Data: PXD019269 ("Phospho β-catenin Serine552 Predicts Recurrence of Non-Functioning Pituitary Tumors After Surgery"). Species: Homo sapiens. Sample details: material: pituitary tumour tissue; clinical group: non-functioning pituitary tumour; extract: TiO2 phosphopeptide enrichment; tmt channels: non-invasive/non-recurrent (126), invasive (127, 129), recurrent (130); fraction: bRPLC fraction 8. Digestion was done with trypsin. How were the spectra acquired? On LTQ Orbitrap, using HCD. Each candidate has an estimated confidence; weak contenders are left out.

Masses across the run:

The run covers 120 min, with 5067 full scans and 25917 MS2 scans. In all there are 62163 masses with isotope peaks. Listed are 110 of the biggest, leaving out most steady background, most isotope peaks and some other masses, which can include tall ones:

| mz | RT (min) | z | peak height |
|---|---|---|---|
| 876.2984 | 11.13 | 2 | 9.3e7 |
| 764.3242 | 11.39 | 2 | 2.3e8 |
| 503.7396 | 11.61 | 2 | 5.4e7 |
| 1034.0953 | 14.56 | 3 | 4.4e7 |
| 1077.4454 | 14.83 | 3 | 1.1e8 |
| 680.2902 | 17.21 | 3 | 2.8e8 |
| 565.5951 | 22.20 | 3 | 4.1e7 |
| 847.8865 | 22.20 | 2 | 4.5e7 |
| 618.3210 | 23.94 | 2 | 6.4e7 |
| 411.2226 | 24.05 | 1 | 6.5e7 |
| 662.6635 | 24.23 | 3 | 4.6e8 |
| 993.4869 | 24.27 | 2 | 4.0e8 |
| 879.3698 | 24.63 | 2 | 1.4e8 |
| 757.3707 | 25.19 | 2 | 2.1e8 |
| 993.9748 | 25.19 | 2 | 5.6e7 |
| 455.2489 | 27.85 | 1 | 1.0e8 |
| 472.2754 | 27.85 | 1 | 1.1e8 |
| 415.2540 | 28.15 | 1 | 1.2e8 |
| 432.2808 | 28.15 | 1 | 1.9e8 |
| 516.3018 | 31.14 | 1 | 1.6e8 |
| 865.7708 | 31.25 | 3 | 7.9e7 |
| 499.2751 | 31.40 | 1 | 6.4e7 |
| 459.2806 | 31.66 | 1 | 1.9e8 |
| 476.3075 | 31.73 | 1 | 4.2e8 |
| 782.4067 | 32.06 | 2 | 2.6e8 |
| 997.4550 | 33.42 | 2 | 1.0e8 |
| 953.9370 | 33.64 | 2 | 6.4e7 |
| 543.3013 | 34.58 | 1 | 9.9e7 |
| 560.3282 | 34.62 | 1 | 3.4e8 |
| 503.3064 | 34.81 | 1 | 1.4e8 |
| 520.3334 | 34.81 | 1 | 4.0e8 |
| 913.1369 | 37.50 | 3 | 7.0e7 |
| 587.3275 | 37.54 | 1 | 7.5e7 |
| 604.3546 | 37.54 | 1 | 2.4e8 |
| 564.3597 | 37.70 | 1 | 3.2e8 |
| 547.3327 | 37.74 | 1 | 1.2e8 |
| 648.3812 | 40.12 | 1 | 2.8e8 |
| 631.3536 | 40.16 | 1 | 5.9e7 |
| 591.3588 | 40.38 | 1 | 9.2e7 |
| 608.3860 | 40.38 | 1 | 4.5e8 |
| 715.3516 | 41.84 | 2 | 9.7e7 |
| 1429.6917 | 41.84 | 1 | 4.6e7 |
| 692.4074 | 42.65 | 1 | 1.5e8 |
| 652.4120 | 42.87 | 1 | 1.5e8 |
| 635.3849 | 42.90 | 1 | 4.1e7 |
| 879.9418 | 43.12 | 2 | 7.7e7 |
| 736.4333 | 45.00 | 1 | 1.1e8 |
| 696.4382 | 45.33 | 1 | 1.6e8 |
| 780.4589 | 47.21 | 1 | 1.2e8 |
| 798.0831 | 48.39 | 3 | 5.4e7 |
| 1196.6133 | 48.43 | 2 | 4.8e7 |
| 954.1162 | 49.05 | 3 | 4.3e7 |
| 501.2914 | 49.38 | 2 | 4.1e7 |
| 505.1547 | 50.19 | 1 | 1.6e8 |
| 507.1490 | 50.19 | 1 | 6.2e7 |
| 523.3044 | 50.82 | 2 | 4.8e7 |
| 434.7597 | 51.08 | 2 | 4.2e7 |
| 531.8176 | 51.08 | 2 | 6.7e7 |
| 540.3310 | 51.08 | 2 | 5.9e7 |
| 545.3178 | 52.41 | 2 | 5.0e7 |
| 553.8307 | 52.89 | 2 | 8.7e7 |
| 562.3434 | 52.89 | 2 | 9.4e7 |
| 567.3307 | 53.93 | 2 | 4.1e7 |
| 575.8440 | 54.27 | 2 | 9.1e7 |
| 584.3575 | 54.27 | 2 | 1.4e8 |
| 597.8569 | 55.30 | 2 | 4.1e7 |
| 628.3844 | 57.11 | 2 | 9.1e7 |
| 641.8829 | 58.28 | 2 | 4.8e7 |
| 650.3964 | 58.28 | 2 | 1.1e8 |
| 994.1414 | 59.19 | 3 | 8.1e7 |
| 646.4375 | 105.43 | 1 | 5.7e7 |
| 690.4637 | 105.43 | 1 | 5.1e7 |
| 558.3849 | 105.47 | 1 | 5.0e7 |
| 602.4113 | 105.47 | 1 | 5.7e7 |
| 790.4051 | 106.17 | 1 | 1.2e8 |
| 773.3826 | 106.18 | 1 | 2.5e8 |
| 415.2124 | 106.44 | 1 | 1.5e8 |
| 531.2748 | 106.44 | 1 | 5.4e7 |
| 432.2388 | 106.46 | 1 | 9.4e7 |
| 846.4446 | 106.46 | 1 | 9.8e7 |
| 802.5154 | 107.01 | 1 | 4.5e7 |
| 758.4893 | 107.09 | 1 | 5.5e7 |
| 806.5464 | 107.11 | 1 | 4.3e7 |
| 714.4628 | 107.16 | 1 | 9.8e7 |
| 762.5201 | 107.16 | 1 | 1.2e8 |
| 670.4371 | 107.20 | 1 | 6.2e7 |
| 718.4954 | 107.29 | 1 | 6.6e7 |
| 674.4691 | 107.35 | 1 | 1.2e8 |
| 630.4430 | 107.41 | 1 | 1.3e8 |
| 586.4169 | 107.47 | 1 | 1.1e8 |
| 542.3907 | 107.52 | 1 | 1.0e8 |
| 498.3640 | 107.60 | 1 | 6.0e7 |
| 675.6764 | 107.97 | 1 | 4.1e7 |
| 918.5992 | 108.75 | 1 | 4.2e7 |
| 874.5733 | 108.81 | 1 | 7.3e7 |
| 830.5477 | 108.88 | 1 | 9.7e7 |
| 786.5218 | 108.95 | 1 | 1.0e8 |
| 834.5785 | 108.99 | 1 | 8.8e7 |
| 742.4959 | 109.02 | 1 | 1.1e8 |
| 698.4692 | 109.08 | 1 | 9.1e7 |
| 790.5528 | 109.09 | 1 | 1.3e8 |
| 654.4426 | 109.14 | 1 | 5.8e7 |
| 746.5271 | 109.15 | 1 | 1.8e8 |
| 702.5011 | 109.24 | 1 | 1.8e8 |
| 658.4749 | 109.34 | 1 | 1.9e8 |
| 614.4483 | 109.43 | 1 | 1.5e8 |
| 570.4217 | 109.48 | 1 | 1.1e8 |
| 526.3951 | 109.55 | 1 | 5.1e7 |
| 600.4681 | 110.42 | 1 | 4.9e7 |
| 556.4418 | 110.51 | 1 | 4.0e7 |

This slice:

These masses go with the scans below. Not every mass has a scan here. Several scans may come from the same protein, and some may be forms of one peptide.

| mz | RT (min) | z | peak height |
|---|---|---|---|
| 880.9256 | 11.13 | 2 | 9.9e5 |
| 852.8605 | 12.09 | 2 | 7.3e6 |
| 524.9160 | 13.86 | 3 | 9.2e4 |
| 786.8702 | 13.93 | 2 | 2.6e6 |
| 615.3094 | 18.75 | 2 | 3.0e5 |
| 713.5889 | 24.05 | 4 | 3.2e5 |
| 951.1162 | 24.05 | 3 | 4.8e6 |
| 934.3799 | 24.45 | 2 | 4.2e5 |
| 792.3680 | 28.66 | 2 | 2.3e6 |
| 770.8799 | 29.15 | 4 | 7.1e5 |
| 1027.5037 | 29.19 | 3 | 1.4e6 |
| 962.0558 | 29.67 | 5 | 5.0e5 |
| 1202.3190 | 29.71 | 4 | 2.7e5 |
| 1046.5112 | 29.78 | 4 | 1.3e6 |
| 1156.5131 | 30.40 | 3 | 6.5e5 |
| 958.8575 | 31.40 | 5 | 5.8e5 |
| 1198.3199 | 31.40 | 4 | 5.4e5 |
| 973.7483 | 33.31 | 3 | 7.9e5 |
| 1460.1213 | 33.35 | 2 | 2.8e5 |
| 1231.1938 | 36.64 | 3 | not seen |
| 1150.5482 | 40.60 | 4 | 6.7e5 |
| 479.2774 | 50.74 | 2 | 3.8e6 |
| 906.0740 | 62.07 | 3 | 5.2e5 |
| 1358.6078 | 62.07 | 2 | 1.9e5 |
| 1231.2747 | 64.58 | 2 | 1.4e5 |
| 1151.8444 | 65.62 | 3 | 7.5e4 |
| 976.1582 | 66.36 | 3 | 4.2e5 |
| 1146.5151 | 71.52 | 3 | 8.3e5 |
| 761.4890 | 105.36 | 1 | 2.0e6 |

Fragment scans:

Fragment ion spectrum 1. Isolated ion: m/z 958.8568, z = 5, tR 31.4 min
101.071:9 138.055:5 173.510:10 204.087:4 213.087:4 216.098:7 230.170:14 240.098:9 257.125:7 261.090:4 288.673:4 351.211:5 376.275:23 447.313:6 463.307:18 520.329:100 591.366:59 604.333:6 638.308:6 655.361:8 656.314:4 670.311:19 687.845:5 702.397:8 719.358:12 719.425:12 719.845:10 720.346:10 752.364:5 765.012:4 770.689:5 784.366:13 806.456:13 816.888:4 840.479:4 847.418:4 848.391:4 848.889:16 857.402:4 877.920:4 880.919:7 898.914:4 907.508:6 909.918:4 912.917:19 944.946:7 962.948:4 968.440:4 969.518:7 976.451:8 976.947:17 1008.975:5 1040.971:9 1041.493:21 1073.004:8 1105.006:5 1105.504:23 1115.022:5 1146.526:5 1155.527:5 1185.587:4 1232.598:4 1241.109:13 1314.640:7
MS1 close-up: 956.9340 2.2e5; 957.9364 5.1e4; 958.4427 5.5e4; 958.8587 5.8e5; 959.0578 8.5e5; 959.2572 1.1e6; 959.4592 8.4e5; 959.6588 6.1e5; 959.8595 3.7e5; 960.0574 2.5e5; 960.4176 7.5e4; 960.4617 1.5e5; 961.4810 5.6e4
Interpretation: (+229.16)-M(+15.99)QVDQEEPHVEEQQQQTPAENK(+229.16)AESEEMETSQAGSK(+229.16)
ID confidence: 0.99
Protein: Heat shock 70 kDa protein 4 (HSPA4, P34932)
Identified fragments: {"376.275": "y(1) +K(+229.16)", "463.307": "y(2) +S", "520.329": "y(3) +G", "591.366": "y(4) +A", "719.425": "y(5) +Q", "806.456": "y(6) +S", "907.508": "y(7) +T", "1241.109": "y(19)^2", "604.333": "b(3) +(+229.16)-M(+15.99)QV", "719.358": "b(4) +D", "847.418": "b(5) +Q", "1105.504": "b(7) +EE", "670.311": "b(9)^2 +PH", "719.845": "b(10)^2 +V", "784.366": "b(11)^2 +E", "848.889": "b(12)^2 +E", "912.917": "b(13)^2 +Q", "976.947": "b(14)^2 +Q", "1040.971": "b(15)^2 +Q", "1105.006": "b(16)^2 +Q", "1155.527": "b(17)^2 +T", "702.397": "y(5)-NH3", "351.211": "y(5)-H2O^2", "1232.598": "y(19)-NH3^2", "655.361": "b(4)-CH4SO", "968.440": "b(14)-NH3^2", "1146.526": "b(17)-H2O^2", "216.098": "int(SQ)", "257.125": "int(QQ)", "261.090": "int(EM)", "840.479": "int(PAENK(+229.16)A)", "101.071": "Q immonium", "230.170": "intact tag", "720.346": "b(10)^2 iso1"}

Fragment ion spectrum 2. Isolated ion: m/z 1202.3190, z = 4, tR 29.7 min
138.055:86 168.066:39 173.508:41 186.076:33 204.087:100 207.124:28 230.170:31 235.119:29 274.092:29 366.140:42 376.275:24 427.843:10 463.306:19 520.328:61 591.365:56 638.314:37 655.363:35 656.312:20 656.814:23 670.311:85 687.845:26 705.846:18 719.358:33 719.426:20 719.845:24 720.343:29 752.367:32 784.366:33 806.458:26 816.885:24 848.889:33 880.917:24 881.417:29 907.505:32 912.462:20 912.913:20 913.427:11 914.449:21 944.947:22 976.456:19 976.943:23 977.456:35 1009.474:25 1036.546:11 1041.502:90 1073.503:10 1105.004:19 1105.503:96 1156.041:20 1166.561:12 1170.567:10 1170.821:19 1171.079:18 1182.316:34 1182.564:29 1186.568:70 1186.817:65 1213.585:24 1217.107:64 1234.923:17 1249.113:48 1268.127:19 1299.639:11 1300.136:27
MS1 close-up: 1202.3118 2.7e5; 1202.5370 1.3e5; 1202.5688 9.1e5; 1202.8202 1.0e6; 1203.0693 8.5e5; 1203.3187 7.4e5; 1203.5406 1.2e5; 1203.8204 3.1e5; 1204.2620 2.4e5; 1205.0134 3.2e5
Against scan 1, the neutral mass is about 16.00 Da heavier. Recurring here: scan 1's b(16)^2, y(1), y(2), y(3), y(4), y(5), y(6) and y(7). Shifted by that mass, divided by the ion's charge: that scan's y(19)^2 to 1249.113.
Interpretation: (+229.16)-M(+15.99)QVDQEEPHVEEQQQQTPAENK(+229.16)AESEEM(+15.99)ETSQAGSK(+229.16)
ID confidence: 0.99
Protein: Heat shock 70 kDa protein 4 (HSPA4, P34932)
Identified fragments: {"376.275": "y(1) +K(+229.16)", "463.306": "y(2) +S", "520.328": "y(3) +G", "591.365": "y(4) +A", "719.426": "y(5) +Q", "806.458": "y(6) +S", "907.505": "y(7) +T", "1036.546": "y(8) +E", "656.814": "y(10)^2 +EM(+15.99)", "1249.113": "y(19)^2", "1299.639": "y(20)^2 +T", "719.358": "b(4)", "976.456": "b(6) +QE", "1105.503": "b(7) +E", "670.311": "b(9)^2 +PH", "719.845": "b(10)^2 +V", "784.366": "b(11)^2 +E", "848.889": "b(12)^2 +E", "912.913": "b(13)^2 +Q", "976.943": "b(14)^2 +Q", "1105.004": "b(16)^2 +QQ", "1166.561": "y(9)-NH3", "1217.107": "y(19)-CH4SO^2", "655.363": "b(4)-CH4SO", "912.462": "b(6)-CH4SO", "1041.502": "b(7)-CH4SO", "230.170": "intact tag", "720.343": "b(10)^2 iso1", "1300.136": "y(20)^2 iso1"}

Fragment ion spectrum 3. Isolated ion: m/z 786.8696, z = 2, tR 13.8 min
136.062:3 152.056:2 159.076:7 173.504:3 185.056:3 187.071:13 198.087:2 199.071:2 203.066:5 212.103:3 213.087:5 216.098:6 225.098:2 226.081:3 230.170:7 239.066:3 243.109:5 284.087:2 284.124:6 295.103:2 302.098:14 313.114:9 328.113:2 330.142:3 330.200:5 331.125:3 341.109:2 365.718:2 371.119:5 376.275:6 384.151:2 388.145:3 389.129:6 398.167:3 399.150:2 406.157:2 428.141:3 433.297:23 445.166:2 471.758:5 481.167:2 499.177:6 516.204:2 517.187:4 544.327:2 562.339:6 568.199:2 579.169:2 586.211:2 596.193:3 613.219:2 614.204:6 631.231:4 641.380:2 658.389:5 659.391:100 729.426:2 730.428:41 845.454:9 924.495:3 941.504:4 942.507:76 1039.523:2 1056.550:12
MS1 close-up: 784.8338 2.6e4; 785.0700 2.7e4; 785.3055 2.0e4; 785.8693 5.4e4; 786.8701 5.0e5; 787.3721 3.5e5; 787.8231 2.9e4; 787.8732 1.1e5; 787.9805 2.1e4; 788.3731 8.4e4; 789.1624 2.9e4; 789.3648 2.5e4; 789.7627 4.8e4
Interpretation: DADSQNPDAPEGK(+229.16)
ID confidence: 0.99
Protein: Coatomer subunit alpha (COPA, P53621)
Identified fragments: {"376.275": "y(1) +K(+229.16)", "433.297": "y(2) +G", "562.339": "y(3) +E", "659.391": "y(4) +P", "730.428": "y(5) +A", "845.454": "y(6) +D", "942.507": "y(7) +P", "471.758": "y(7)^2", "1056.550": "y(8) +N", "187.071": "b(2) +DA", "302.098": "b(3) +D", "389.129": "b(4) +S", "517.187": "b(5) +Q", "631.231": "b(6) +N", "544.327": "y(3)-H2O", "641.380": "y(4)-H2O", "924.495": "y(7)-H2O", "1039.523": "y(8)-NH3", "284.087": "b(3)-H2O", "371.119": "b(4)-H2O", "499.177": "b(5)-H2O", "613.219": "b(6)-H2O", "614.204": "b(6)-NH3", "159.076": "a(2)", "185.056": "int(DS-H2O)", "198.087": "int(SQ-H2O)", "203.066": "int(DS)", "212.103": "int(NP)", "213.087": "int(PD)", "216.098": "int(SQ)", "243.109": "int(QN)", "284.124": "int(PDA)", "313.114": "int(DSQ-H2O)", "330.142": "int(SQN)", "331.125": "int(DSQ)", "398.167": "int(NPDA)", "445.166": "int(DSQN)", "230.170": "intact tag"}

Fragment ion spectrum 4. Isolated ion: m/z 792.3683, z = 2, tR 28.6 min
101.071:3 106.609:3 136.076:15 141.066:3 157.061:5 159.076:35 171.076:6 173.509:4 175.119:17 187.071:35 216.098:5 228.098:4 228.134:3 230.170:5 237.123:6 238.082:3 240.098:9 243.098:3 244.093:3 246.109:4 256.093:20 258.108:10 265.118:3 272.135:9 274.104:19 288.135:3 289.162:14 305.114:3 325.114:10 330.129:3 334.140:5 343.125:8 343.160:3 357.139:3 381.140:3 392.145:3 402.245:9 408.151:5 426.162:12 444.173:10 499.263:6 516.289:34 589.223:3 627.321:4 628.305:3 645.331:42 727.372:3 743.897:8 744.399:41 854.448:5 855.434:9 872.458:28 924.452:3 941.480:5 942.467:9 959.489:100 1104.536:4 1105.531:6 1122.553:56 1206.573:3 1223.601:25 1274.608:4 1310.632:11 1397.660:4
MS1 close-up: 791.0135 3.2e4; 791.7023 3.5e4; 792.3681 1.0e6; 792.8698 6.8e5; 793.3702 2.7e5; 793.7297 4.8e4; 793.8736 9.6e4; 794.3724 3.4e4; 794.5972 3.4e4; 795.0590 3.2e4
Interpretation: DASSTYSQVENLNR
ID confidence: 0.99
Protein: Leucine-rich repeat and WD repeat-containing protein 1 (LRWD1, Q9UFC0)
Identified fragments: {"175.119": "y(1) +R", "289.162": "y(2) +N", "402.245": "y(3) +L", "516.289": "y(4) +N", "645.331": "y(5) +E", "744.399": "y(6) +V", "872.458": "y(7) +Q", "959.489": "y(8) +S", "1122.553": "y(9) +Y", "1223.601": "y(10) +T", "1310.632": "y(11) +S", "1397.660": "y(12) +S", "187.071": "b(2) +DA", "274.104": "b(3) +S", "272.135": "y(2)-NH3", "499.263": "y(4)-NH3", "627.321": "y(5)-H2O", "628.305": "y(5)-NH3", "727.372": "y(6)-NH3", "854.448": "y(7)-H2O", "855.434": "y(7)-NH3", "941.480": "y(8)-H2O", "942.467": "y(8)-NH3", "1104.536": "y(9)-H2O", "1105.531": "y(9)-NH3", "1206.573": "y(10)-NH3", "256.093": "b(3)-H2O", "343.125": "b(4)-H2O", "444.173": "b(5)-H2O", "159.076": "a(2)", "246.109": "a(3)", "216.098": "int(SQ)", "228.134": "int(QV)", "237.123": "int(TY-CO)", "244.093": "int(EN)", "265.118": "int(TY)", "343.160": "int(VEN)", "101.071": "Q immonium", "136.076": "Y immonium"}

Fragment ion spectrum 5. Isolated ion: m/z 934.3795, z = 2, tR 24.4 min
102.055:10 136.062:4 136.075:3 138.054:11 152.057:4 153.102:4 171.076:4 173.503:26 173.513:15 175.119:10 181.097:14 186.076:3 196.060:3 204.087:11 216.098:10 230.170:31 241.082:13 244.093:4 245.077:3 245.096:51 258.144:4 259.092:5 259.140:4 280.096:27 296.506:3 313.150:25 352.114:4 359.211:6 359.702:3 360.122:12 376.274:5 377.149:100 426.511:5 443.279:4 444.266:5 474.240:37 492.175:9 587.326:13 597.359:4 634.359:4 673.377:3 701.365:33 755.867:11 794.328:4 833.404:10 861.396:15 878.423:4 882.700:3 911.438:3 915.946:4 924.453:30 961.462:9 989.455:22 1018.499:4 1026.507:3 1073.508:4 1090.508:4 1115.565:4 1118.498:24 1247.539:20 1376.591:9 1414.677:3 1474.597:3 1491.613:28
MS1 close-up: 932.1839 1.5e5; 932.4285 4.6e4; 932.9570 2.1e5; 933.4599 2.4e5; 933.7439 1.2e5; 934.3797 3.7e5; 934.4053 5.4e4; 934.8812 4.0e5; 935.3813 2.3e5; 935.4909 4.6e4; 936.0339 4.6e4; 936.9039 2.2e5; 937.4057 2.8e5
Interpretation: (+229.16)-EDLNC(+57.02)QEEEDPM(+15.99)N
ID confidence: 0.95
Protein: Eukaryotic translation initiation factor 3 subunit G (EIF3G, O75821)
Identified fragments: {"280.096": "y(2) +M(+15.99)N", "377.149": "y(3) +P", "492.175": "y(4) +D", "359.211": "b(1) +(+229.16)-E", "474.240": "b(2) +D", "587.326": "b(3) +L", "701.365": "b(4) +N", "861.396": "b(5) +C(+57.02)", "989.455": "b(6) +Q", "1118.498": "b(7) +E", "1247.539": "b(8) +E", "1376.591": "b(9) +E", "1491.613": "b(10) +D", "216.098": "y(2)-CH4SO", "313.150": "y(3)-CH4SO", "360.122": "y(3)-NH3", "1474.597": "b(10)-NH3", "833.404": "a(5)", "961.462": "a(6)", "1090.508": "a(7)", "241.082": "int(EE-H2O)", "245.077": "int(ED)", "245.096": "int(PM(+15.99))", "259.092": "int(EE)", "102.055": "E immonium", "230.170": "intact tag"}

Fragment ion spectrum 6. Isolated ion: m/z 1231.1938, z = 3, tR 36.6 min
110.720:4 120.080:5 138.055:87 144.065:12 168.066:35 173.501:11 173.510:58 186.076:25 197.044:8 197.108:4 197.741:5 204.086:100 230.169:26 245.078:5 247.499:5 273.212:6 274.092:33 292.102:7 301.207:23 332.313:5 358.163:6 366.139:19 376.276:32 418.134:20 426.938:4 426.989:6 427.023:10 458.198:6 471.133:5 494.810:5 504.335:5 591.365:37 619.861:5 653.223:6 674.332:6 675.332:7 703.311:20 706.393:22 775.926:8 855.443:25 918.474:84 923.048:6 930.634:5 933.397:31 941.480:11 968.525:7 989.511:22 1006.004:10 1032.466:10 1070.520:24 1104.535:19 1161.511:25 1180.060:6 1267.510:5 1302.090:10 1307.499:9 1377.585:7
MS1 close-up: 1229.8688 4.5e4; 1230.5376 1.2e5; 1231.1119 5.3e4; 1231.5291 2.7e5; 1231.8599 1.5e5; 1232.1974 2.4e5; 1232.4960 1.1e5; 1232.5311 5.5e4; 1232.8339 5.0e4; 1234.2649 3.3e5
Interpretation: (+229.16)-EGGDDTEVESEAFSC(+57.02)SEGSEQQDAPDDSQK(+229.16)
ID confidence: 0.90
Protein: Little elongation complex subunit 1 (ICE1, Q9Y2F5)
Identified fragments: {"376.276": "y(1) +K(+229.16)", "504.335": "y(2) +Q", "591.365": "y(3) +S", "706.393": "y(4) +D", "918.474": "y(6) +PD", "989.511": "y(7) +A", "1104.535": "y(8) +D", "703.311": "b(5)", "933.397": "b(7) +TE", "1032.466": "b(8) +V", "1161.511": "b(9) +E", "1377.585": "b(11) +SE", "358.163": "int(EVE)", "120.080": "F immonium", "230.169": "intact tag"}

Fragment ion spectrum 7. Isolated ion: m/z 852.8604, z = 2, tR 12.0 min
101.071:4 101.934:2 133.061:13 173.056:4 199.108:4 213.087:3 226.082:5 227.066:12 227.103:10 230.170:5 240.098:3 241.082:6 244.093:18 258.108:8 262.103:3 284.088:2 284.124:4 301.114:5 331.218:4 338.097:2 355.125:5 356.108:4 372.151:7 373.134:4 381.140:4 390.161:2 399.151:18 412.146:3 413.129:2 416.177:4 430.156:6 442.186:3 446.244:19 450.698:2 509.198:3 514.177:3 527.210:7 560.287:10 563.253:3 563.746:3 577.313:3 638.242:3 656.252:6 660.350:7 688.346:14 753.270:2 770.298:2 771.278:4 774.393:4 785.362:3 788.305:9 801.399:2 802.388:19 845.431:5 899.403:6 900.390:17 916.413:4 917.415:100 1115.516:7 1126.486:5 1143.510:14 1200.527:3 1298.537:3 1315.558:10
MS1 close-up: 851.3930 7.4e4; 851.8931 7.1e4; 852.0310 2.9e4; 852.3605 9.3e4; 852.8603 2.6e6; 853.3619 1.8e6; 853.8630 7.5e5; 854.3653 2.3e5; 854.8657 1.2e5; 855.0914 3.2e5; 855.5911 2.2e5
Interpretation: (+229.16)-TDNQNDPEGDQEN
ID confidence: 0.99
Protein: G-protein coupled receptor-associated sorting protein 1 (GPRASP1, Q5JY77)
Identified fragments: {"133.061": "y(1) +N", "262.103": "y(2) +E", "390.161": "y(3) +Q", "788.305": "y(7)", "331.218": "b(1) +(+229.16)-T", "446.244": "b(2) +D", "560.287": "b(3) +N", "688.346": "b(4) +Q", "802.388": "b(5) +N", "917.415": "b(6) +D", "1143.510": "b(8) +PE", "1200.527": "b(9) +G", "1315.558": "b(10) +D", "244.093": "y(2)-H2O", "372.151": "y(3)-H2O", "373.134": "y(3)-NH3", "770.298": "y(7)-H2O", "771.278": "y(7)-NH3", "785.362": "b(5)-NH3", "899.403": "b(6)-H2O", "900.390": "b(6)-NH3", "1126.486": "b(8)-NH3", "1298.537": "b(10)-NH3", "660.350": "a(4)", "774.393": "a(5)", "1115.516": "a(8)", "173.056": "int(GD)", "199.108": "int(PE-CO)", "213.087": "int(DP)", "227.103": "int(PE)", "240.098": "int(QE-H2O)", "258.108": "int(QE)", "284.124": "int(PEG)", "301.114": "int(GDQ)", "399.151": "int(DPEG)", "430.156": "int(EGDQ)", "527.210": "int(PEGDQ)", "656.252": "int(PEGDQE)", "101.071": "Q immonium", "230.170": "intact tag"}

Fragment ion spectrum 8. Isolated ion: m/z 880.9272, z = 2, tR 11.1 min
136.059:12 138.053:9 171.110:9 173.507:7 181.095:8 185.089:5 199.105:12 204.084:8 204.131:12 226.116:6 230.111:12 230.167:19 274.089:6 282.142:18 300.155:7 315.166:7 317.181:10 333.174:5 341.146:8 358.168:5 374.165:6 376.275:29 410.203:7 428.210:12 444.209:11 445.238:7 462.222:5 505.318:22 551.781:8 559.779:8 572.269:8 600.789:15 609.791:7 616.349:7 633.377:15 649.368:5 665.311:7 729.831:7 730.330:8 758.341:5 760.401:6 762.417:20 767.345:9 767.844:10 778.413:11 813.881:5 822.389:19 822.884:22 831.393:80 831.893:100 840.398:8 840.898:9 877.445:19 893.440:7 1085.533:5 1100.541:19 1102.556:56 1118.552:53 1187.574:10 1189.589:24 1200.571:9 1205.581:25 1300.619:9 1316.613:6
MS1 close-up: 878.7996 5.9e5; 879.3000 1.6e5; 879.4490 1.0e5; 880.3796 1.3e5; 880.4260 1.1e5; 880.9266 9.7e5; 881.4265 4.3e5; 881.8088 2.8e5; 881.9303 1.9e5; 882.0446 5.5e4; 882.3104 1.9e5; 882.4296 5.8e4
Interpretation: (+229.16)-S(+79.97)QEREETESK(+229.16)
ID confidence: 0.50
Also possible: (+229.16)-SQEREET(+79.97)ESK(+229.16), probability 0.05; other, probability 0.45
Protein: AT-rich interactive domain-containing protein 4A (ARID4A, P29374), if the peptide is right
Identified fragments for the leading candidate: {"376.275": "y(1) +K(+229.16)", "1200.571": "b(8)-H3PO4", "600.789": "b(8)-H3PO4^2"}

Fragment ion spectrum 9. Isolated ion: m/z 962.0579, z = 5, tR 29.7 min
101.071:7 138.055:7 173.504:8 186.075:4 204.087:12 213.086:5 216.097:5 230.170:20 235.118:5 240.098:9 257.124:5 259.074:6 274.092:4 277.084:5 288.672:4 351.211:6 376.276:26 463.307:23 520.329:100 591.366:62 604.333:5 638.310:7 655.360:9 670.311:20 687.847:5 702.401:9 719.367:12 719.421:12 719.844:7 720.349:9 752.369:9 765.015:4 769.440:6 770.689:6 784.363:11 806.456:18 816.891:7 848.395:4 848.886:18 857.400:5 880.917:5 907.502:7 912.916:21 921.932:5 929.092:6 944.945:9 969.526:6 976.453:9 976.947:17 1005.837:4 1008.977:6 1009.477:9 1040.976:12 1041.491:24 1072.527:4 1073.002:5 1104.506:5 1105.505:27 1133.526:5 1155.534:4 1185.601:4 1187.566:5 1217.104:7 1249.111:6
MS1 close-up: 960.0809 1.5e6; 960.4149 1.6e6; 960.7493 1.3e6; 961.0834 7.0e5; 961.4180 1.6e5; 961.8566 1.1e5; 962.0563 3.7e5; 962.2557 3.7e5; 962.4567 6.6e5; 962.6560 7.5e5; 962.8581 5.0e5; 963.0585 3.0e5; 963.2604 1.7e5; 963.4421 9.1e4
The same neutral mass as scan 2, at another charge and at about the same time. The peaks in common include that scan's y(1), y(2), y(3), y(4), y(5), y(6), y(7) and y(19)^2.
Interpretation: (+229.16)-M(+15.99)QVDQEEPHVEEQQQQTPAENK(+229.16)AESEEM(+15.99)ETSQAGSK(+229.16)
ID confidence: 0.99
Protein: Heat shock 70 kDa protein 4 (HSPA4, P34932)
Identified fragments: {"376.276": "y(1) +K(+229.16)", "463.307": "y(2) +S", "520.329": "y(3) +G", "591.366": "y(4) +A", "719.421": "y(5) +Q", "806.456": "y(6) +S", "907.502": "y(7) +T", "1249.111": "y(19)^2", "604.333": "b(3) +(+229.16)-M(+15.99)QV", "976.453": "b(6) +DQE", "1105.505": "b(7) +E", "670.311": "b(9)^2 +PH", "719.844": "b(10)^2 +V", "784.363": "b(11)^2 +E", "848.886": "b(12)^2 +E", "912.916": "b(13)^2 +Q", "976.947": "b(14)^2 +Q", "1040.976": "b(15)^2 +Q", "1155.534": "b(17)^2 +QT", "702.401": "y(5)-NH3", "351.211": "y(5)-H2O^2", "1217.104": "y(19)-CH4SO^2", "655.360": "b(4)-CH4SO", "216.097": "int(SQ)", "235.118": "int(PH)", "257.124": "int(QQ)", "259.074": "int(EM(+15.99)-H2O)", "277.084": "int(EM(+15.99))", "769.440": "int(PAENK(+229.16))", "101.071": "Q immonium", "230.170": "intact tag", "720.349": "b(10)^2 iso1"}

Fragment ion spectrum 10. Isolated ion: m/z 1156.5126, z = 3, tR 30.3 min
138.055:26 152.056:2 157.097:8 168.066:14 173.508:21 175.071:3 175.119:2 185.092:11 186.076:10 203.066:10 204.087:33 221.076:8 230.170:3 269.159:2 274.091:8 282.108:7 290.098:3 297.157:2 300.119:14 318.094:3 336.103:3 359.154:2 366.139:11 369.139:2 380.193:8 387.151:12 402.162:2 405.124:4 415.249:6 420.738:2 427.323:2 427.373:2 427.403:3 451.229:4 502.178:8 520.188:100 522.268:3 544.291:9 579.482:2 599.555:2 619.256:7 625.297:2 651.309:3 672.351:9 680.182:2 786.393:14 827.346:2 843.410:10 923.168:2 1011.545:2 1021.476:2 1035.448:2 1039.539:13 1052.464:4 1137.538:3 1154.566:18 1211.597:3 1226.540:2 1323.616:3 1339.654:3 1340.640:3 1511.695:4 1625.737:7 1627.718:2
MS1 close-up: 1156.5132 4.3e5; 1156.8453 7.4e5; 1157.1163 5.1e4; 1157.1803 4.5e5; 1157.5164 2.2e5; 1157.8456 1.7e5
Interpretation: (+229.16)-NAEQNGPVDGQGDNPGPQAAEQGTDTAVPSDSD
ID confidence: 0.90
Protein: Heat shock 70 kDa protein 4 (HSPA4, P34932)
Identified fragments: {"221.076": "y(2) +SD", "336.103": "y(3) +D", "520.188": "y(5) +PS", "619.256": "y(6) +V", "415.249": "b(2) +(+229.16)-NA", "544.291": "b(3) +E", "672.351": "b(4) +Q", "786.393": "b(5) +N", "843.410": "b(6) +G", "1039.539": "b(8) +PV", "1154.566": "b(9) +D", "1211.597": "b(10) +G", "1339.654": "b(11) +Q", "1511.695": "b(13) +GD", "1625.737": "b(14) +N", "203.066": "y(2)-H2O", "318.094": "y(3)-H2O", "405.124": "y(4)-H2O", "502.178": "y(5)-H2O", "1137.538": "b(9)-NH3", "1011.545": "a(8)", "157.097": "int(PS-CO)", "185.092": "int(PS)", "282.108": "int(PSD-H2O)", "290.098": "int(SDS)", "297.157": "int(PQA)", "300.119": "int(PSD)", "380.193": "int(PGPQ)", "387.151": "int(PSDS)", "402.162": "int(QGTD)", "451.229": "int(PGPQA)", "522.268": "int(PGPQAA)", "625.297": "int(PQAAEQ)", "230.170": "intact tag"}

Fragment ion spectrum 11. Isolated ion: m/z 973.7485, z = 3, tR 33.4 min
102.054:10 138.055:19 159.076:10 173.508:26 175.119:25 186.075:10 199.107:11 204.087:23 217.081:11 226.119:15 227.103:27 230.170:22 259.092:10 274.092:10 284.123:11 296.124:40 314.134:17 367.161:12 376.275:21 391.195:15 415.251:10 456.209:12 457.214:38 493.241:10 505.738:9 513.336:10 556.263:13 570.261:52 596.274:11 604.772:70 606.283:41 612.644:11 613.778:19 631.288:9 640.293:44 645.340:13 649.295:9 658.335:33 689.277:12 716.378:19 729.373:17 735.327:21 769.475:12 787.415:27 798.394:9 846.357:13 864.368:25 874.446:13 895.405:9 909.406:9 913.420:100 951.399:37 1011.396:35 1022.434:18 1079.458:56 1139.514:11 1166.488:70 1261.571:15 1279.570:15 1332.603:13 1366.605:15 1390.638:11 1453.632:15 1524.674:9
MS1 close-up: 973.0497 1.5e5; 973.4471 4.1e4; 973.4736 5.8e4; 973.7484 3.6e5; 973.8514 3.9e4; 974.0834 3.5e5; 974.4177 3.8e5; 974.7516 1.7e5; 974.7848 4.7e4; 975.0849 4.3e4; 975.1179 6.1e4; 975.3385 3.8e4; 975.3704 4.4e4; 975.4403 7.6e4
Interpretation: (+229.16)-GGAGGEAS(+79.97)DPESAASSLSGASEEGSASER
ID confidence: 0.99
Protein: Coiled-coil domain-containing protein 106 (CCDC106, Q9BWC9)
Identified fragments: {"175.119": "y(1) +R", "391.195": "y(3) +SE", "606.283": "y(6) +GSA", "735.327": "y(7) +E", "864.368": "y(8) +E", "951.399": "y(9) +S", "1022.434": "y(10) +A", "1079.458": "y(11) +G", "1166.488": "y(12) +S", "1279.570": "y(13) +L", "640.293": "y(13)^2", "1366.605": "y(14) +S", "1453.632": "y(15) +S", "1524.674": "y(16) +A", "415.251": "b(3) +(+229.16)-GGA", "658.335": "b(6) +GGE", "729.373": "b(7) +A", "1011.396": "b(9) +S(+79.97)D", "846.357": "y(8)-H2O", "1261.571": "y(13)-H2O", "631.288": "y(13)-H2O^2", "798.394": "b(8)-H3PO4", "913.420": "b(9)-H3PO4", "1139.514": "b(11)-H3PO4", "159.076": "int(SA)", "199.107": "int(PE-CO)", "217.081": "int(ES)", "227.103": "int(PE)", "259.092": "int(EE)", "296.124": "int(PES-H2O)", "314.134": "int(PES)", "456.209": "int(PESAA)", "102.054": "E immonium", "230.170": "intact tag"}

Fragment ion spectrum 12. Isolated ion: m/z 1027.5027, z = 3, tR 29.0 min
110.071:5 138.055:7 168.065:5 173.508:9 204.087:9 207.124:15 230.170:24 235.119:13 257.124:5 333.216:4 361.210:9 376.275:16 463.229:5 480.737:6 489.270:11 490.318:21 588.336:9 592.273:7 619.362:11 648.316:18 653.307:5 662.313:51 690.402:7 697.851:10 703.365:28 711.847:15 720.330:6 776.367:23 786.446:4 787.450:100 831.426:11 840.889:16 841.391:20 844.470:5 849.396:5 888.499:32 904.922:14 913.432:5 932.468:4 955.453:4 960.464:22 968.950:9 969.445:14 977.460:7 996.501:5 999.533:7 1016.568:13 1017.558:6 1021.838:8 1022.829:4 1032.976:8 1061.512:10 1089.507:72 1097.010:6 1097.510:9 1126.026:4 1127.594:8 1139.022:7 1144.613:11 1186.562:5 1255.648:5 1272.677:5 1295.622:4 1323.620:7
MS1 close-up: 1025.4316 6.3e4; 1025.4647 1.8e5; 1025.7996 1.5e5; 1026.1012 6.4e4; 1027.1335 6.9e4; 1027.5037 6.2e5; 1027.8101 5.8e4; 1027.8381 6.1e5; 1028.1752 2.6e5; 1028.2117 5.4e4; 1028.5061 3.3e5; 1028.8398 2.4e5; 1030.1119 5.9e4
Interpretation: (+229.16)-MQVDQEEPHVEEQQQQTPAENK(+229.16)
ID confidence: 0.99
Protein: Heat shock 70 kDa protein 4 (HSPA4, P34932)
Identified fragments: {"376.275": "y(1) +K(+229.16)", "490.318": "y(2) +N", "619.362": "y(3) +E", "690.402": "y(4) +A", "787.450": "y(5) +P", "888.499": "y(6) +T", "1144.613": "y(8) +QQ", "1272.677": "y(9) +Q", "996.501": "y(15)^2", "361.210": "b(1) +(+229.16)-M", "489.270": "b(2) +Q", "588.336": "b(3) +V", "703.365": "b(4) +D", "831.426": "b(5) +Q", "960.464": "b(6) +E", "1089.507": "b(7) +E", "1186.562": "b(8) +P", "1323.620": "b(9) +H", "662.313": "b(9)^2", "711.847": "b(10)^2 +V", "776.367": "b(11)^2 +E", "840.889": "b(12)^2 +E", "904.922": "b(13)^2 +Q", "968.950": "b(14)^2 +Q", "1032.976": "b(15)^2 +Q", "1097.010": "b(16)^2 +Q", "999.533": "y(7)-NH3", "1127.594": "y(8)-NH3", "1255.648": "y(9)-NH3", "653.307": "b(9)-H2O^2", "1139.022": "b(17)-NH3^2", "333.216": "a(1)", "932.468": "a(6)", "1061.512": "a(7)", "1295.622": "a(9)", "1021.838": "parent-NH3^3", "207.124": "int(PH-CO)", "235.119": "int(PH)", "257.124": "int(QQ)", "463.229": "int(EPHV)", "592.273": "int(PHVEE)", "720.330": "int(PHVEEQ)", "110.071": "H immonium", "230.170": "intact tag", "841.391": "b(12)^2 iso1", "969.445": "b(14)^2 iso1", "1097.510": "b(16)^2 iso1"}

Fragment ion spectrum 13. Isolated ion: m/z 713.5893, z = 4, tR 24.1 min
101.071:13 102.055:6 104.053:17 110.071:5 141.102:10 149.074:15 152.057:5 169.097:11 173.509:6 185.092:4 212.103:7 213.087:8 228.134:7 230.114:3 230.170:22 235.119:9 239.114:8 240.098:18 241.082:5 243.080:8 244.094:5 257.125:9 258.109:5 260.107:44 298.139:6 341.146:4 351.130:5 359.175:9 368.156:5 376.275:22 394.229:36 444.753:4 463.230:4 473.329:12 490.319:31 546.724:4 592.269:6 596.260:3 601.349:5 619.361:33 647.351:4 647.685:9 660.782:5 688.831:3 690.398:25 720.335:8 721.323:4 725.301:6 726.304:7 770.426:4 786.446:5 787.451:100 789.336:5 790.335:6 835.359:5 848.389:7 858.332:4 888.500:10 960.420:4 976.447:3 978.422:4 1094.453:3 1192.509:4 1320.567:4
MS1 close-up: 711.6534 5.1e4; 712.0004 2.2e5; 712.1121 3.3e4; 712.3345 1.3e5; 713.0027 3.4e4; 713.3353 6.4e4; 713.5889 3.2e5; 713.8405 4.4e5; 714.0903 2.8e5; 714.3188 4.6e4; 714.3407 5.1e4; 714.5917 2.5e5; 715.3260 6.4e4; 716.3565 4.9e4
Compared with scan 12, the neutral mass is about 229.16 Da lighter. Recurring here: that scan's y(1), y(2), y(3), y(4), y(5) and y(6). Shifted by that mass, divided by the ion's charge: scan 12's b(2) to 260.107, b(3) to 359.175, b(9) to 1094.453, b(12)^2 to 726.304, b(13)^2 to 790.335.
Interpretation: MQVDQEEPHVEEQQQQTPAENK(+229.16)
ID confidence: 0.99
Protein: Heat shock 70 kDa protein 4 (HSPA4, P34932)
Identified fragments: {"376.275": "y(1) +K(+229.16)", "490.319": "y(2) +N", "619.361": "y(3) +E", "690.398": "y(4) +A", "787.451": "y(5) +P", "394.229": "y(5)^2", "888.500": "y(6) +T", "444.753": "y(6)^2", "260.107": "b(2) +MQ", "359.175": "b(3) +V", "1094.453": "b(9)", "726.304": "b(12)^2 +VEE", "790.335": "b(13)^2 +Q", "601.349": "y(3)-H2O", "770.426": "y(5)-NH3", "243.080": "b(2)-NH3", "141.102": "int(PA-CO)", "169.097": "int(PA)", "212.103": "int(QT-H2O)", "228.134": "int(QV)", "230.114": "int(QT)", "235.119": "int(PH)", "240.098": "int(QE-H2O)", "244.094": "int(DQ)", "257.125": "int(QQ)", "258.109": "int(QE)", "298.139": "int(PAE)", "463.230": "int(EPHV)", "592.269": "int(PHVEE)", "720.335": "int(PHVEEQ)", "101.071": "Q immonium", "102.055": "E immonium", "104.053": "M immonium", "110.071": "H immonium", "230.170": "intact tag"}

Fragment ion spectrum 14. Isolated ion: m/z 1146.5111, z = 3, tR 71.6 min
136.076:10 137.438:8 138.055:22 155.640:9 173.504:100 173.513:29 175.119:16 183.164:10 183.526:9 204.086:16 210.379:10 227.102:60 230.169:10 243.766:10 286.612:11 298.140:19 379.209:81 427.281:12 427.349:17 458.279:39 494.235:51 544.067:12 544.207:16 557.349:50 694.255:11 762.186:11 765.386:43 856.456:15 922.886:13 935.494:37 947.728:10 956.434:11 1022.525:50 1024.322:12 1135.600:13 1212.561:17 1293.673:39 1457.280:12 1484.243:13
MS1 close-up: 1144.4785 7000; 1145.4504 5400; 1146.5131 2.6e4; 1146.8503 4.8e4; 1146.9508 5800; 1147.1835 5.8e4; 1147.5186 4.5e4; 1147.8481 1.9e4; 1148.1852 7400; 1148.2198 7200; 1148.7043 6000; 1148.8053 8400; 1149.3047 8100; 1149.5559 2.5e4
Interpretation: (+229.16)-EVVTS(+79.97)EDGSDC(+57.02)PEAMDLGTLSGIGTLDGFR
ID confidence: 0.50
Also possible: (+229.16)-EVVT(+79.97)SEDGSDC(+57.02)PEAMDLGTLSGIGTLDGFR, probability 0.25; (+229.16)-EVVTSEDGS(+79.97)DC(+57.02)PEAMDLGTLSGIGTLDGFR, probability 0.15
Protein: Fibrinogen alpha chain (FGA, P02671)
Identified fragments for the leading candidate: {"175.119": "y(1) +R", "379.209": "y(3) +GF", "494.235": "y(4) +D", "765.386": "y(7) +GTL", "935.494": "y(9) +GI", "1022.525": "y(10) +S", "1135.600": "y(11) +L", "1293.673": "y(13) +GT", "458.279": "b(2) +(+229.16)-EV", "557.349": "b(3) +V", "856.456": "b(6)-H3PO4", "227.102": "int(PE)", "298.140": "int(PEA)", "544.207": "int(PEAMD)", "230.169": "intact tag"}

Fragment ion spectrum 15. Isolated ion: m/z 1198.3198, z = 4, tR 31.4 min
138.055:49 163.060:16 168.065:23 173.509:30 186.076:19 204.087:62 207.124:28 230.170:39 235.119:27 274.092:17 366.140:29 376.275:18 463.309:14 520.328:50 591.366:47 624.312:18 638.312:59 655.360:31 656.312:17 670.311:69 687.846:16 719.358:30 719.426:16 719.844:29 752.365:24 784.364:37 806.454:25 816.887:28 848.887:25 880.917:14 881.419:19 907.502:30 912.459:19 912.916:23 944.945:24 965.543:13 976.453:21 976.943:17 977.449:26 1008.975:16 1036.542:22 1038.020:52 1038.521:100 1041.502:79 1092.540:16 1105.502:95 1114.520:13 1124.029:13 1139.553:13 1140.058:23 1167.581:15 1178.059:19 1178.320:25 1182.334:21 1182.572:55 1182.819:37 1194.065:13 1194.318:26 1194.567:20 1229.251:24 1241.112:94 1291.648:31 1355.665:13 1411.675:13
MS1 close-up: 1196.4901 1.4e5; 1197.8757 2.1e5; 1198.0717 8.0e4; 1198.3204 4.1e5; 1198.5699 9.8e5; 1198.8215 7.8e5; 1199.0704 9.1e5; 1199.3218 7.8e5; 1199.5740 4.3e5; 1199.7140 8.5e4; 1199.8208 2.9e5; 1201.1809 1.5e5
Same neutral mass as scan 1, at another charge and at about the same time. Shared peaks include scan 1's y(1), y(2), y(3), y(4), y(5), y(6), y(7) and y(19)^2.
Interpretation: (+229.16)-M(+15.99)QVDQEEPHVEEQQQQTPAENK(+229.16)AESEEMETSQAGSK(+229.16)
ID confidence: 0.99
Protein: Heat shock 70 kDa protein 4 (HSPA4, P34932)
Identified fragments: {"376.275": "y(1) +K(+229.16)", "463.309": "y(2) +S", "520.328": "y(3) +G", "591.366": "y(4) +A", "719.426": "y(5) +Q", "806.454": "y(6) +S", "907.502": "y(7) +T", "1036.542": "y(8) +E", "1167.581": "y(9) +M", "1092.540": "y(16)^2", "1241.112": "y(19)^2 +PAE", "1291.648": "y(20)^2 +T", "1355.665": "y(21)^2 +Q", "1229.251": "y(29)^3", "719.358": "b(4)", "976.453": "b(6) +QE", "1105.502": "b(7) +E", "670.311": "b(9)^2 +PH", "719.844": "b(10)^2 +V", "784.364": "b(11)^2 +E", "848.887": "b(12)^2 +E", "912.916": "b(13)^2 +Q", "976.943": "b(14)^2 +Q", "655.360": "b(4)-CH4SO", "912.459": "b(6)-CH4SO", "1041.502": "b(7)-CH4SO", "1194.065": "parent-NH3^4", "230.170": "intact tag", "977.449": "b(14)^2 iso1", "1194.318": "parent-NH3^4 iso1", "1194.567": "parent-NH3^4 iso2"}

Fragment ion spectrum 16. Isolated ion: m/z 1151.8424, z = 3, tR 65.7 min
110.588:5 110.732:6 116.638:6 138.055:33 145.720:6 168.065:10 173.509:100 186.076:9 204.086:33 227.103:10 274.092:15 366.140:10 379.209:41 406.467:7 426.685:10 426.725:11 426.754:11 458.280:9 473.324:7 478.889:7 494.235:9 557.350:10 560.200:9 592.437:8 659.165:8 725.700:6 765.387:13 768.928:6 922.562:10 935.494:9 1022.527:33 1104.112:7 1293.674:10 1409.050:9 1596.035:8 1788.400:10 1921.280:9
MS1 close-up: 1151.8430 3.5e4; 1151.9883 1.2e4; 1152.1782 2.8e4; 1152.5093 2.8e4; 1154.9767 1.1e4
Interpretation: (+229.16)-EVVTS(+79.97)EDGSDC(+57.02)PEAM(+15.99)DLGTLSGIGTLDGFR
ID confidence: 0.45
Also possible: (+229.16)-EVVT(+79.97)SEDGSDC(+57.02)PEAM(+15.99)DLGTLSGIGTLDGFR, probability 0.25; (+229.16)-EVVTSEDGS(+79.97)DC(+57.02)PEAM(+15.99)DLGTLSGIGTLDGFR, probability 0.15
Protein: Fibrinogen alpha chain (FGA, P02671)
Identified fragments for the leading candidate: {"379.209": "y(3) +GFR", "494.235": "y(4) +D", "765.387": "y(7) +GTL", "935.494": "y(9) +GI", "1022.527": "y(10) +S", "1293.674": "y(13) +GTL", "458.280": "b(2) +(+229.16)-EV", "557.350": "b(3) +V", "560.200": "int(PEAM(+15.99)D)"}

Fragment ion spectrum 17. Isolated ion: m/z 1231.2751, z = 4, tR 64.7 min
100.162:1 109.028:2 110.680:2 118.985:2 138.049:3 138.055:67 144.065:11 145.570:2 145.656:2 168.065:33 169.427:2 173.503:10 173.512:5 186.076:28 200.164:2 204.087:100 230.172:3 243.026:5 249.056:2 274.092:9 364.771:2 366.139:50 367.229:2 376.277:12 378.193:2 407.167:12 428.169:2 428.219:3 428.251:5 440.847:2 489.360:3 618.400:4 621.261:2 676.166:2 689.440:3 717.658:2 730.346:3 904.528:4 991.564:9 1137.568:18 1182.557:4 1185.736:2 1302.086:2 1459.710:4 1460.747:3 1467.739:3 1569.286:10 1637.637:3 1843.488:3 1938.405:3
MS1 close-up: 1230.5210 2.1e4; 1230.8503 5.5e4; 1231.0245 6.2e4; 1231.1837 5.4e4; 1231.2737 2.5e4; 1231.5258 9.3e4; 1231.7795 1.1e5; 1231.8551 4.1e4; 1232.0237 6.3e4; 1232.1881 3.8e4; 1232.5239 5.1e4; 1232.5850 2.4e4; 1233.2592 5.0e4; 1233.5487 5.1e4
Interpretation: no confident match

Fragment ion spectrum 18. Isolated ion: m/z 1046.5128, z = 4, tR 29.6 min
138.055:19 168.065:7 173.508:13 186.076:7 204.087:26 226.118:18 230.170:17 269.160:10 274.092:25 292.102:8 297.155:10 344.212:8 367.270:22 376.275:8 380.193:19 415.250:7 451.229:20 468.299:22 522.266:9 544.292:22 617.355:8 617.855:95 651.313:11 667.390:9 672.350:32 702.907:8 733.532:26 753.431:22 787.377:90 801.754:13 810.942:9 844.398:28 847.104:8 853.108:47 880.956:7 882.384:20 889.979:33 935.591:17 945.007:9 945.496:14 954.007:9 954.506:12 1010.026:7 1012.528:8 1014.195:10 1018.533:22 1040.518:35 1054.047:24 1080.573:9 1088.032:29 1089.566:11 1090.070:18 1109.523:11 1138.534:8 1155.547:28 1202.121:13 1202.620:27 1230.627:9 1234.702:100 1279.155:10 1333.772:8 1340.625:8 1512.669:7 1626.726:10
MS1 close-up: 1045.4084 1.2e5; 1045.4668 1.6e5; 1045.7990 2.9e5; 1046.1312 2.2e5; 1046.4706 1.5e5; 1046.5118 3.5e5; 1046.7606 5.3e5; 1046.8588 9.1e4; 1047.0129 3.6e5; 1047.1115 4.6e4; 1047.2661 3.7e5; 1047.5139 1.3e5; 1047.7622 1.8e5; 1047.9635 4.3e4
Against scan 10, the neutral mass is about 715.51 Da heavier. The peaks in common include that scan's b(2), b(3) and b(4).
Interpretation: (+229.16)-NAEQN(+0.98)GPVDGQGDNPGPQAAEQGTDTAVPSDSDK(+229.16)K(+229.16)
ID confidence: 0.99
Protein: Heat shock 70 kDa protein 4 (HSPA4, P34932)
Identified fragments: {"376.275": "y(1) +K(+229.16)", "733.532": "y(2) +K(+229.16)", "367.270": "y(2)^2", "935.591": "y(4) +SD", "468.299": "y(4)^2", "1234.702": "y(7) +PSD", "617.855": "y(7)^2", "1333.772": "y(8) +V", "667.390": "y(8)^2", "702.907": "y(9)^2 +A", "753.431": "y(10)^2 +T", "810.942": "y(11)^2 +D", "889.979": "y(13)^2 +GT", "954.007": "y(14)^2 +Q", "1018.533": "y(15)^2 +E", "1054.047": "y(16)^2 +A", "1089.566": "y(17)^2 +A", "1202.121": "y(19)^2 +PQ", "801.754": "y(19)^3", "1230.627": "y(20)^2 +G", "1279.155": "y(21)^2 +P", "853.108": "y(21)^3", "344.212": "b(1) +(+229.16)-N", "415.250": "b(2) +A", "544.292": "b(3) +E", "672.350": "b(4) +Q", "787.377": "b(5) +N(+0.98)", "844.398": "b(6) +G", "1040.518": "b(8) +PV", "1155.547": "b(9) +D", "1340.625": "b(11) +GQ", "1512.669": "b(13) +GD", "1626.726": "b(14) +N", "945.007": "y(14)-H2O^2", "945.496": "y(14)-NH3^2", "1012.528": "a(8)", "226.118": "int(PQ)", "297.155": "int(PQA)", "380.193": "int(PGPQ)", "451.229": "int(PGPQA)", "522.266": "int(PGPQAA)", "230.170": "intact tag", "954.506": "y(14)^2 iso1", "1090.070": "y(17)^2 iso1", "1202.620": "y(19)^2 iso1"}

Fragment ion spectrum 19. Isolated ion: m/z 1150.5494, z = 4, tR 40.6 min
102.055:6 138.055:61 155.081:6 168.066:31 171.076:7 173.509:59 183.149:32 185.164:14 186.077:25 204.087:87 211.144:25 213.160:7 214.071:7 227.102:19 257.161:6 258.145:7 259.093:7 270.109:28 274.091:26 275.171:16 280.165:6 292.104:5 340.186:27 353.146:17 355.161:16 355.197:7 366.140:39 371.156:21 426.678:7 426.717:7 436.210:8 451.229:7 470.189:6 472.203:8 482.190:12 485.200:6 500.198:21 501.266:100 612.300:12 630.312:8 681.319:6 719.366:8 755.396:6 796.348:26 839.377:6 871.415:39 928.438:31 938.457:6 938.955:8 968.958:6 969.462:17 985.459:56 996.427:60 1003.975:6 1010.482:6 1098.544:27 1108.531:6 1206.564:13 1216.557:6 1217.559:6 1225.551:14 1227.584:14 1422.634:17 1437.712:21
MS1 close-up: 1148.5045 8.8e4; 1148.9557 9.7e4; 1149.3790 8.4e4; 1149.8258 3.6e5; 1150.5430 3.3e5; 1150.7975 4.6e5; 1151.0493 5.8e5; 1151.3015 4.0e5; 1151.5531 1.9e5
Interpretation: (+229.16)-AC(+57.02)QFNRTQLGNC(+57.02)SGIGDSTHYGYSTGQPC(+57.02)VFIK(+229.16)M(+15.99)NR
ID confidence: 0.20
Also possible: (+229.16)-YEEYGGGEELPEYPPQ(+0.98)GFYPAPERPYVPPPPPPPDGLDR, probability 0.15; other, probability 0.65
Identified fragments for the leading candidate: {"968.958": "b(15)^2", "1217.559": "b(20)^2"}

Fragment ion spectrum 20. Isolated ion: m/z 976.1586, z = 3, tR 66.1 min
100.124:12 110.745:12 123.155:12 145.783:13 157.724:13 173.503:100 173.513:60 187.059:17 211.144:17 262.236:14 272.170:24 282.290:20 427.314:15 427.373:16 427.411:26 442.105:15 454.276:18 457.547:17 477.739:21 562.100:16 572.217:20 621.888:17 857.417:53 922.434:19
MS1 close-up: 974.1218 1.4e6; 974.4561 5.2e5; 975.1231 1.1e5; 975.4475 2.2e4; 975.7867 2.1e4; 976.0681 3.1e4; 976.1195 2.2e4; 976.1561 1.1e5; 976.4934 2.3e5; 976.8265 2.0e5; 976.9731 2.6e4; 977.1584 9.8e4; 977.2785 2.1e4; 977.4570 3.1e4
Interpretation: not identified

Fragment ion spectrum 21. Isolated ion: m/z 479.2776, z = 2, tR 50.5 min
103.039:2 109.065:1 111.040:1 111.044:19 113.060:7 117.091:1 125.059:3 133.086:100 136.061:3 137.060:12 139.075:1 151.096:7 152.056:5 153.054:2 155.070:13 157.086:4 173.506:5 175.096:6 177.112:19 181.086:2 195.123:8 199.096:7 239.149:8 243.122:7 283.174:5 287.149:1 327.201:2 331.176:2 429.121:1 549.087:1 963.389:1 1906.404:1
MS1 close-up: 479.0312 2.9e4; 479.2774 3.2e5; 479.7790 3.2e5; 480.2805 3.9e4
Interpretation: unassigned

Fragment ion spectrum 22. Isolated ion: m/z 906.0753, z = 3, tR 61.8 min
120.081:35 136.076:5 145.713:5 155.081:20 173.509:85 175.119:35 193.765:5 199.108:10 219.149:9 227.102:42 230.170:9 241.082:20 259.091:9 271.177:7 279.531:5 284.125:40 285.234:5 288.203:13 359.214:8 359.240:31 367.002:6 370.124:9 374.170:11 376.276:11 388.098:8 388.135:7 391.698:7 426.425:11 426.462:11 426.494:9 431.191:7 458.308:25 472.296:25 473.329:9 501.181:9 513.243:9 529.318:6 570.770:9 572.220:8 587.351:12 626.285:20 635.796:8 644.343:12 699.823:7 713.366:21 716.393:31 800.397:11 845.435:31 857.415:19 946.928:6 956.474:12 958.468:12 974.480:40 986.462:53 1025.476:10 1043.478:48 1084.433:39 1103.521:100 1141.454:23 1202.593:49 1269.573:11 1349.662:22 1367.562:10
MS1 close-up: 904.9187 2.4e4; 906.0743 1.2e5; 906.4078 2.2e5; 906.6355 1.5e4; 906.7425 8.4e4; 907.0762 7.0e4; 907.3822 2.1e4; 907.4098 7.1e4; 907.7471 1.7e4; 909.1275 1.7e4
Interpretation: (+229.16)-Q(+0.98)LGDS(+79.97)SGEGPEFVEEEEEVALR
ID confidence: 0.90
Protein: Chromodomain-helicase-DNA-binding protein 4 (CHD4, Q14839)
Identified fragments: {"175.119": "y(1) +R", "288.203": "y(2) +L", "359.240": "y(3) +A", "458.308": "y(4) +V", "587.351": "y(5) +E", "716.393": "y(6) +E", "845.435": "y(7) +E", "974.480": "y(8) +E", "1103.521": "y(9) +E", "1202.593": "y(10) +V", "1349.662": "y(11) +F", "359.214": "b(1) +(+229.16)-Q(+0.98)", "472.296": "b(2) +L", "529.318": "b(3) +G", "644.343": "b(4) +D", "1084.433": "b(8)", "1141.454": "b(9) +G", "1367.562": "b(11) +PE", "271.177": "y(2)-NH3", "956.474": "y(8)-H2O", "713.366": "b(5)-H3PO4", "800.397": "b(6)-H3PO4", "857.415": "b(7)-H3PO4", "986.462": "b(8)-H3PO4", "1043.478": "b(9)-H3PO4", "1269.573": "b(11)-H3PO4", "155.081": "int(GP)", "199.108": "int(PE-CO)", "227.102": "int(PE)", "241.082": "int(EE-H2O)", "259.091": "int(EE)", "284.125": "int(EGP)", "370.124": "int(EEE-H2O)", "374.170": "int(PEF)", "388.135": "int(EEE)", "431.191": "int(GPEF)", "120.081": "F immonium", "230.170": "intact tag"}

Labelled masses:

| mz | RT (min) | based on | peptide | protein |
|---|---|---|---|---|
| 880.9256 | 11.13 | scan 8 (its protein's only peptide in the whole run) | (+229.16)-S(+79.97)QEREETESK(+229.16) (uncertain) | ARID4A, if the peptide is right (rests on one peptide) |
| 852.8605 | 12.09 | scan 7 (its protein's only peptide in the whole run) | (+229.16)-TDNQNDPEGDQEN | GPRASP1 (rests on one peptide) |
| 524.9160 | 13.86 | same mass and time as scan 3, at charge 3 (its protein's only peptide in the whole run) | DADSQNPDAPEGK(+229.16) | COPA (rests on one peptide) |
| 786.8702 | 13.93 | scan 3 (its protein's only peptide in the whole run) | DADSQNPDAPEGK(+229.16) | COPA (rests on one peptide) |
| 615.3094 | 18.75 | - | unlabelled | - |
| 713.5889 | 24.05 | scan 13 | MQVDQEEPHVEEQQQQTPAENK(+229.16) | HSPA4 |
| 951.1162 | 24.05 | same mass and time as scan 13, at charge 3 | MQVDQEEPHVEEQQQQTPAENK(+229.16) | HSPA4 |
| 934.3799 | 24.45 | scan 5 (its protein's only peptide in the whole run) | (+229.16)-EDLNC(+57.02)QEEEDPM(+15.99)N | EIF3G (rests on one peptide) |
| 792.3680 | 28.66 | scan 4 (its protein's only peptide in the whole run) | DASSTYSQVENLNR | LRWD1 (rests on one peptide) |
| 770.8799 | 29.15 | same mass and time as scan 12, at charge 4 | (+229.16)-MQVDQEEPHVEEQQQQTPAENK(+229.16) | HSPA4 |
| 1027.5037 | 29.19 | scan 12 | (+229.16)-MQVDQEEPHVEEQQQQTPAENK(+229.16) | HSPA4 |
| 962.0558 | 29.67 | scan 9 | (+229.16)-M(+15.99)QVDQEEPHVEEQQQQTPAENK(+229.16)AESEEM(+15.99)ETSQAGSK(+229.16) | HSPA4 |
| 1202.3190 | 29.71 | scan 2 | (+229.16)-M(+15.99)QVDQEEPHVEEQQQQTPAENK(+229.16)AESEEM(+15.99)ETSQAGSK(+229.16) | HSPA4 |
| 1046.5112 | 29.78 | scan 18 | (+229.16)-NAEQN(+0.98)GPVDGQGDNPGPQAAEQGTDTAVPSDSDK(+229.16)K(+229.16) | HSPA4 |
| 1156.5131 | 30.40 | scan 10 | (+229.16)-NAEQNGPVDGQGDNPGPQAAEQGTDTAVPSDSD | HSPA4 |
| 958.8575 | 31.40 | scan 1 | (+229.16)-M(+15.99)QVDQEEPHVEEQQQQTPAENK(+229.16)AESEEMETSQAGSK(+229.16) | HSPA4 |
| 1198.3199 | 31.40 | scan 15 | (+229.16)-M(+15.99)QVDQEEPHVEEQQQQTPAENK(+229.16)AESEEMETSQAGSK(+229.16) | HSPA4 |
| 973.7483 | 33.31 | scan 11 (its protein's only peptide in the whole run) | (+229.16)-GGAGGEAS(+79.97)DPESAASSLSGASEEGSASER | CCDC106 (rests on one peptide) |
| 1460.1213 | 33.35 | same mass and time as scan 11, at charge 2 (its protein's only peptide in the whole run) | (+229.16)-GGAGGEAS(+79.97)DPESAASSLSGASEEGSASER | CCDC106 (rests on one peptide) |
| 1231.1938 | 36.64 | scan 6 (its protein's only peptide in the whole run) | (+229.16)-EGGDDTEVESEAFSC(+57.02)SEGSEQQDAPDDSQK(+229.16) | ICE1 (rests on one peptide) |
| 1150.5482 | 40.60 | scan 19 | (+229.16)-AC(+57.02)QFNRTQLGNC(+57.02)SGIGDSTHYGYSTGQPC(+57.02)VFIK(+229.16)M(+15.99)NR (only a guess) | - |
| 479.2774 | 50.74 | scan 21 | likely an ethoxylated polymer, one of a series with steps of C2H4O | - |
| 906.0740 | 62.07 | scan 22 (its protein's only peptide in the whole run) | (+229.16)-Q(+0.98)LGDS(+79.97)SGEGPEFVEEEEEVALR | CHD4 (rests on one peptide) |
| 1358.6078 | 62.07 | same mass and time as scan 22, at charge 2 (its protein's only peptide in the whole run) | (+229.16)-Q(+0.98)LGDS(+79.97)SGEGPEFVEEEEEVALR | CHD4 (rests on one peptide) |
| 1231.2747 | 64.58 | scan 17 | unlabelled | - |
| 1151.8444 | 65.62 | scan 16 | (+229.16)-EVVTS(+79.97)EDGSDC(+57.02)PEAM(+15.99)DLGTLSGIGTLDGFR (site uncertain) | FGA |
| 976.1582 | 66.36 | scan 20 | unlabelled | - |
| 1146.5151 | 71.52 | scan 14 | (+229.16)-EVVTS(+79.97)EDGSDC(+57.02)PEAMDLGTLSGIGTLDGFR (site uncertain) | FGA |
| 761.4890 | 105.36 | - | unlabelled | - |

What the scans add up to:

- Scans 1, 2, 9, 10, 12, 13, 15 and 18: 4 peptides of Heat shock 70 kDa protein 4 (HSPA4, P34932). These scans cover residues 522-557 and 799-833 of its 840 residues.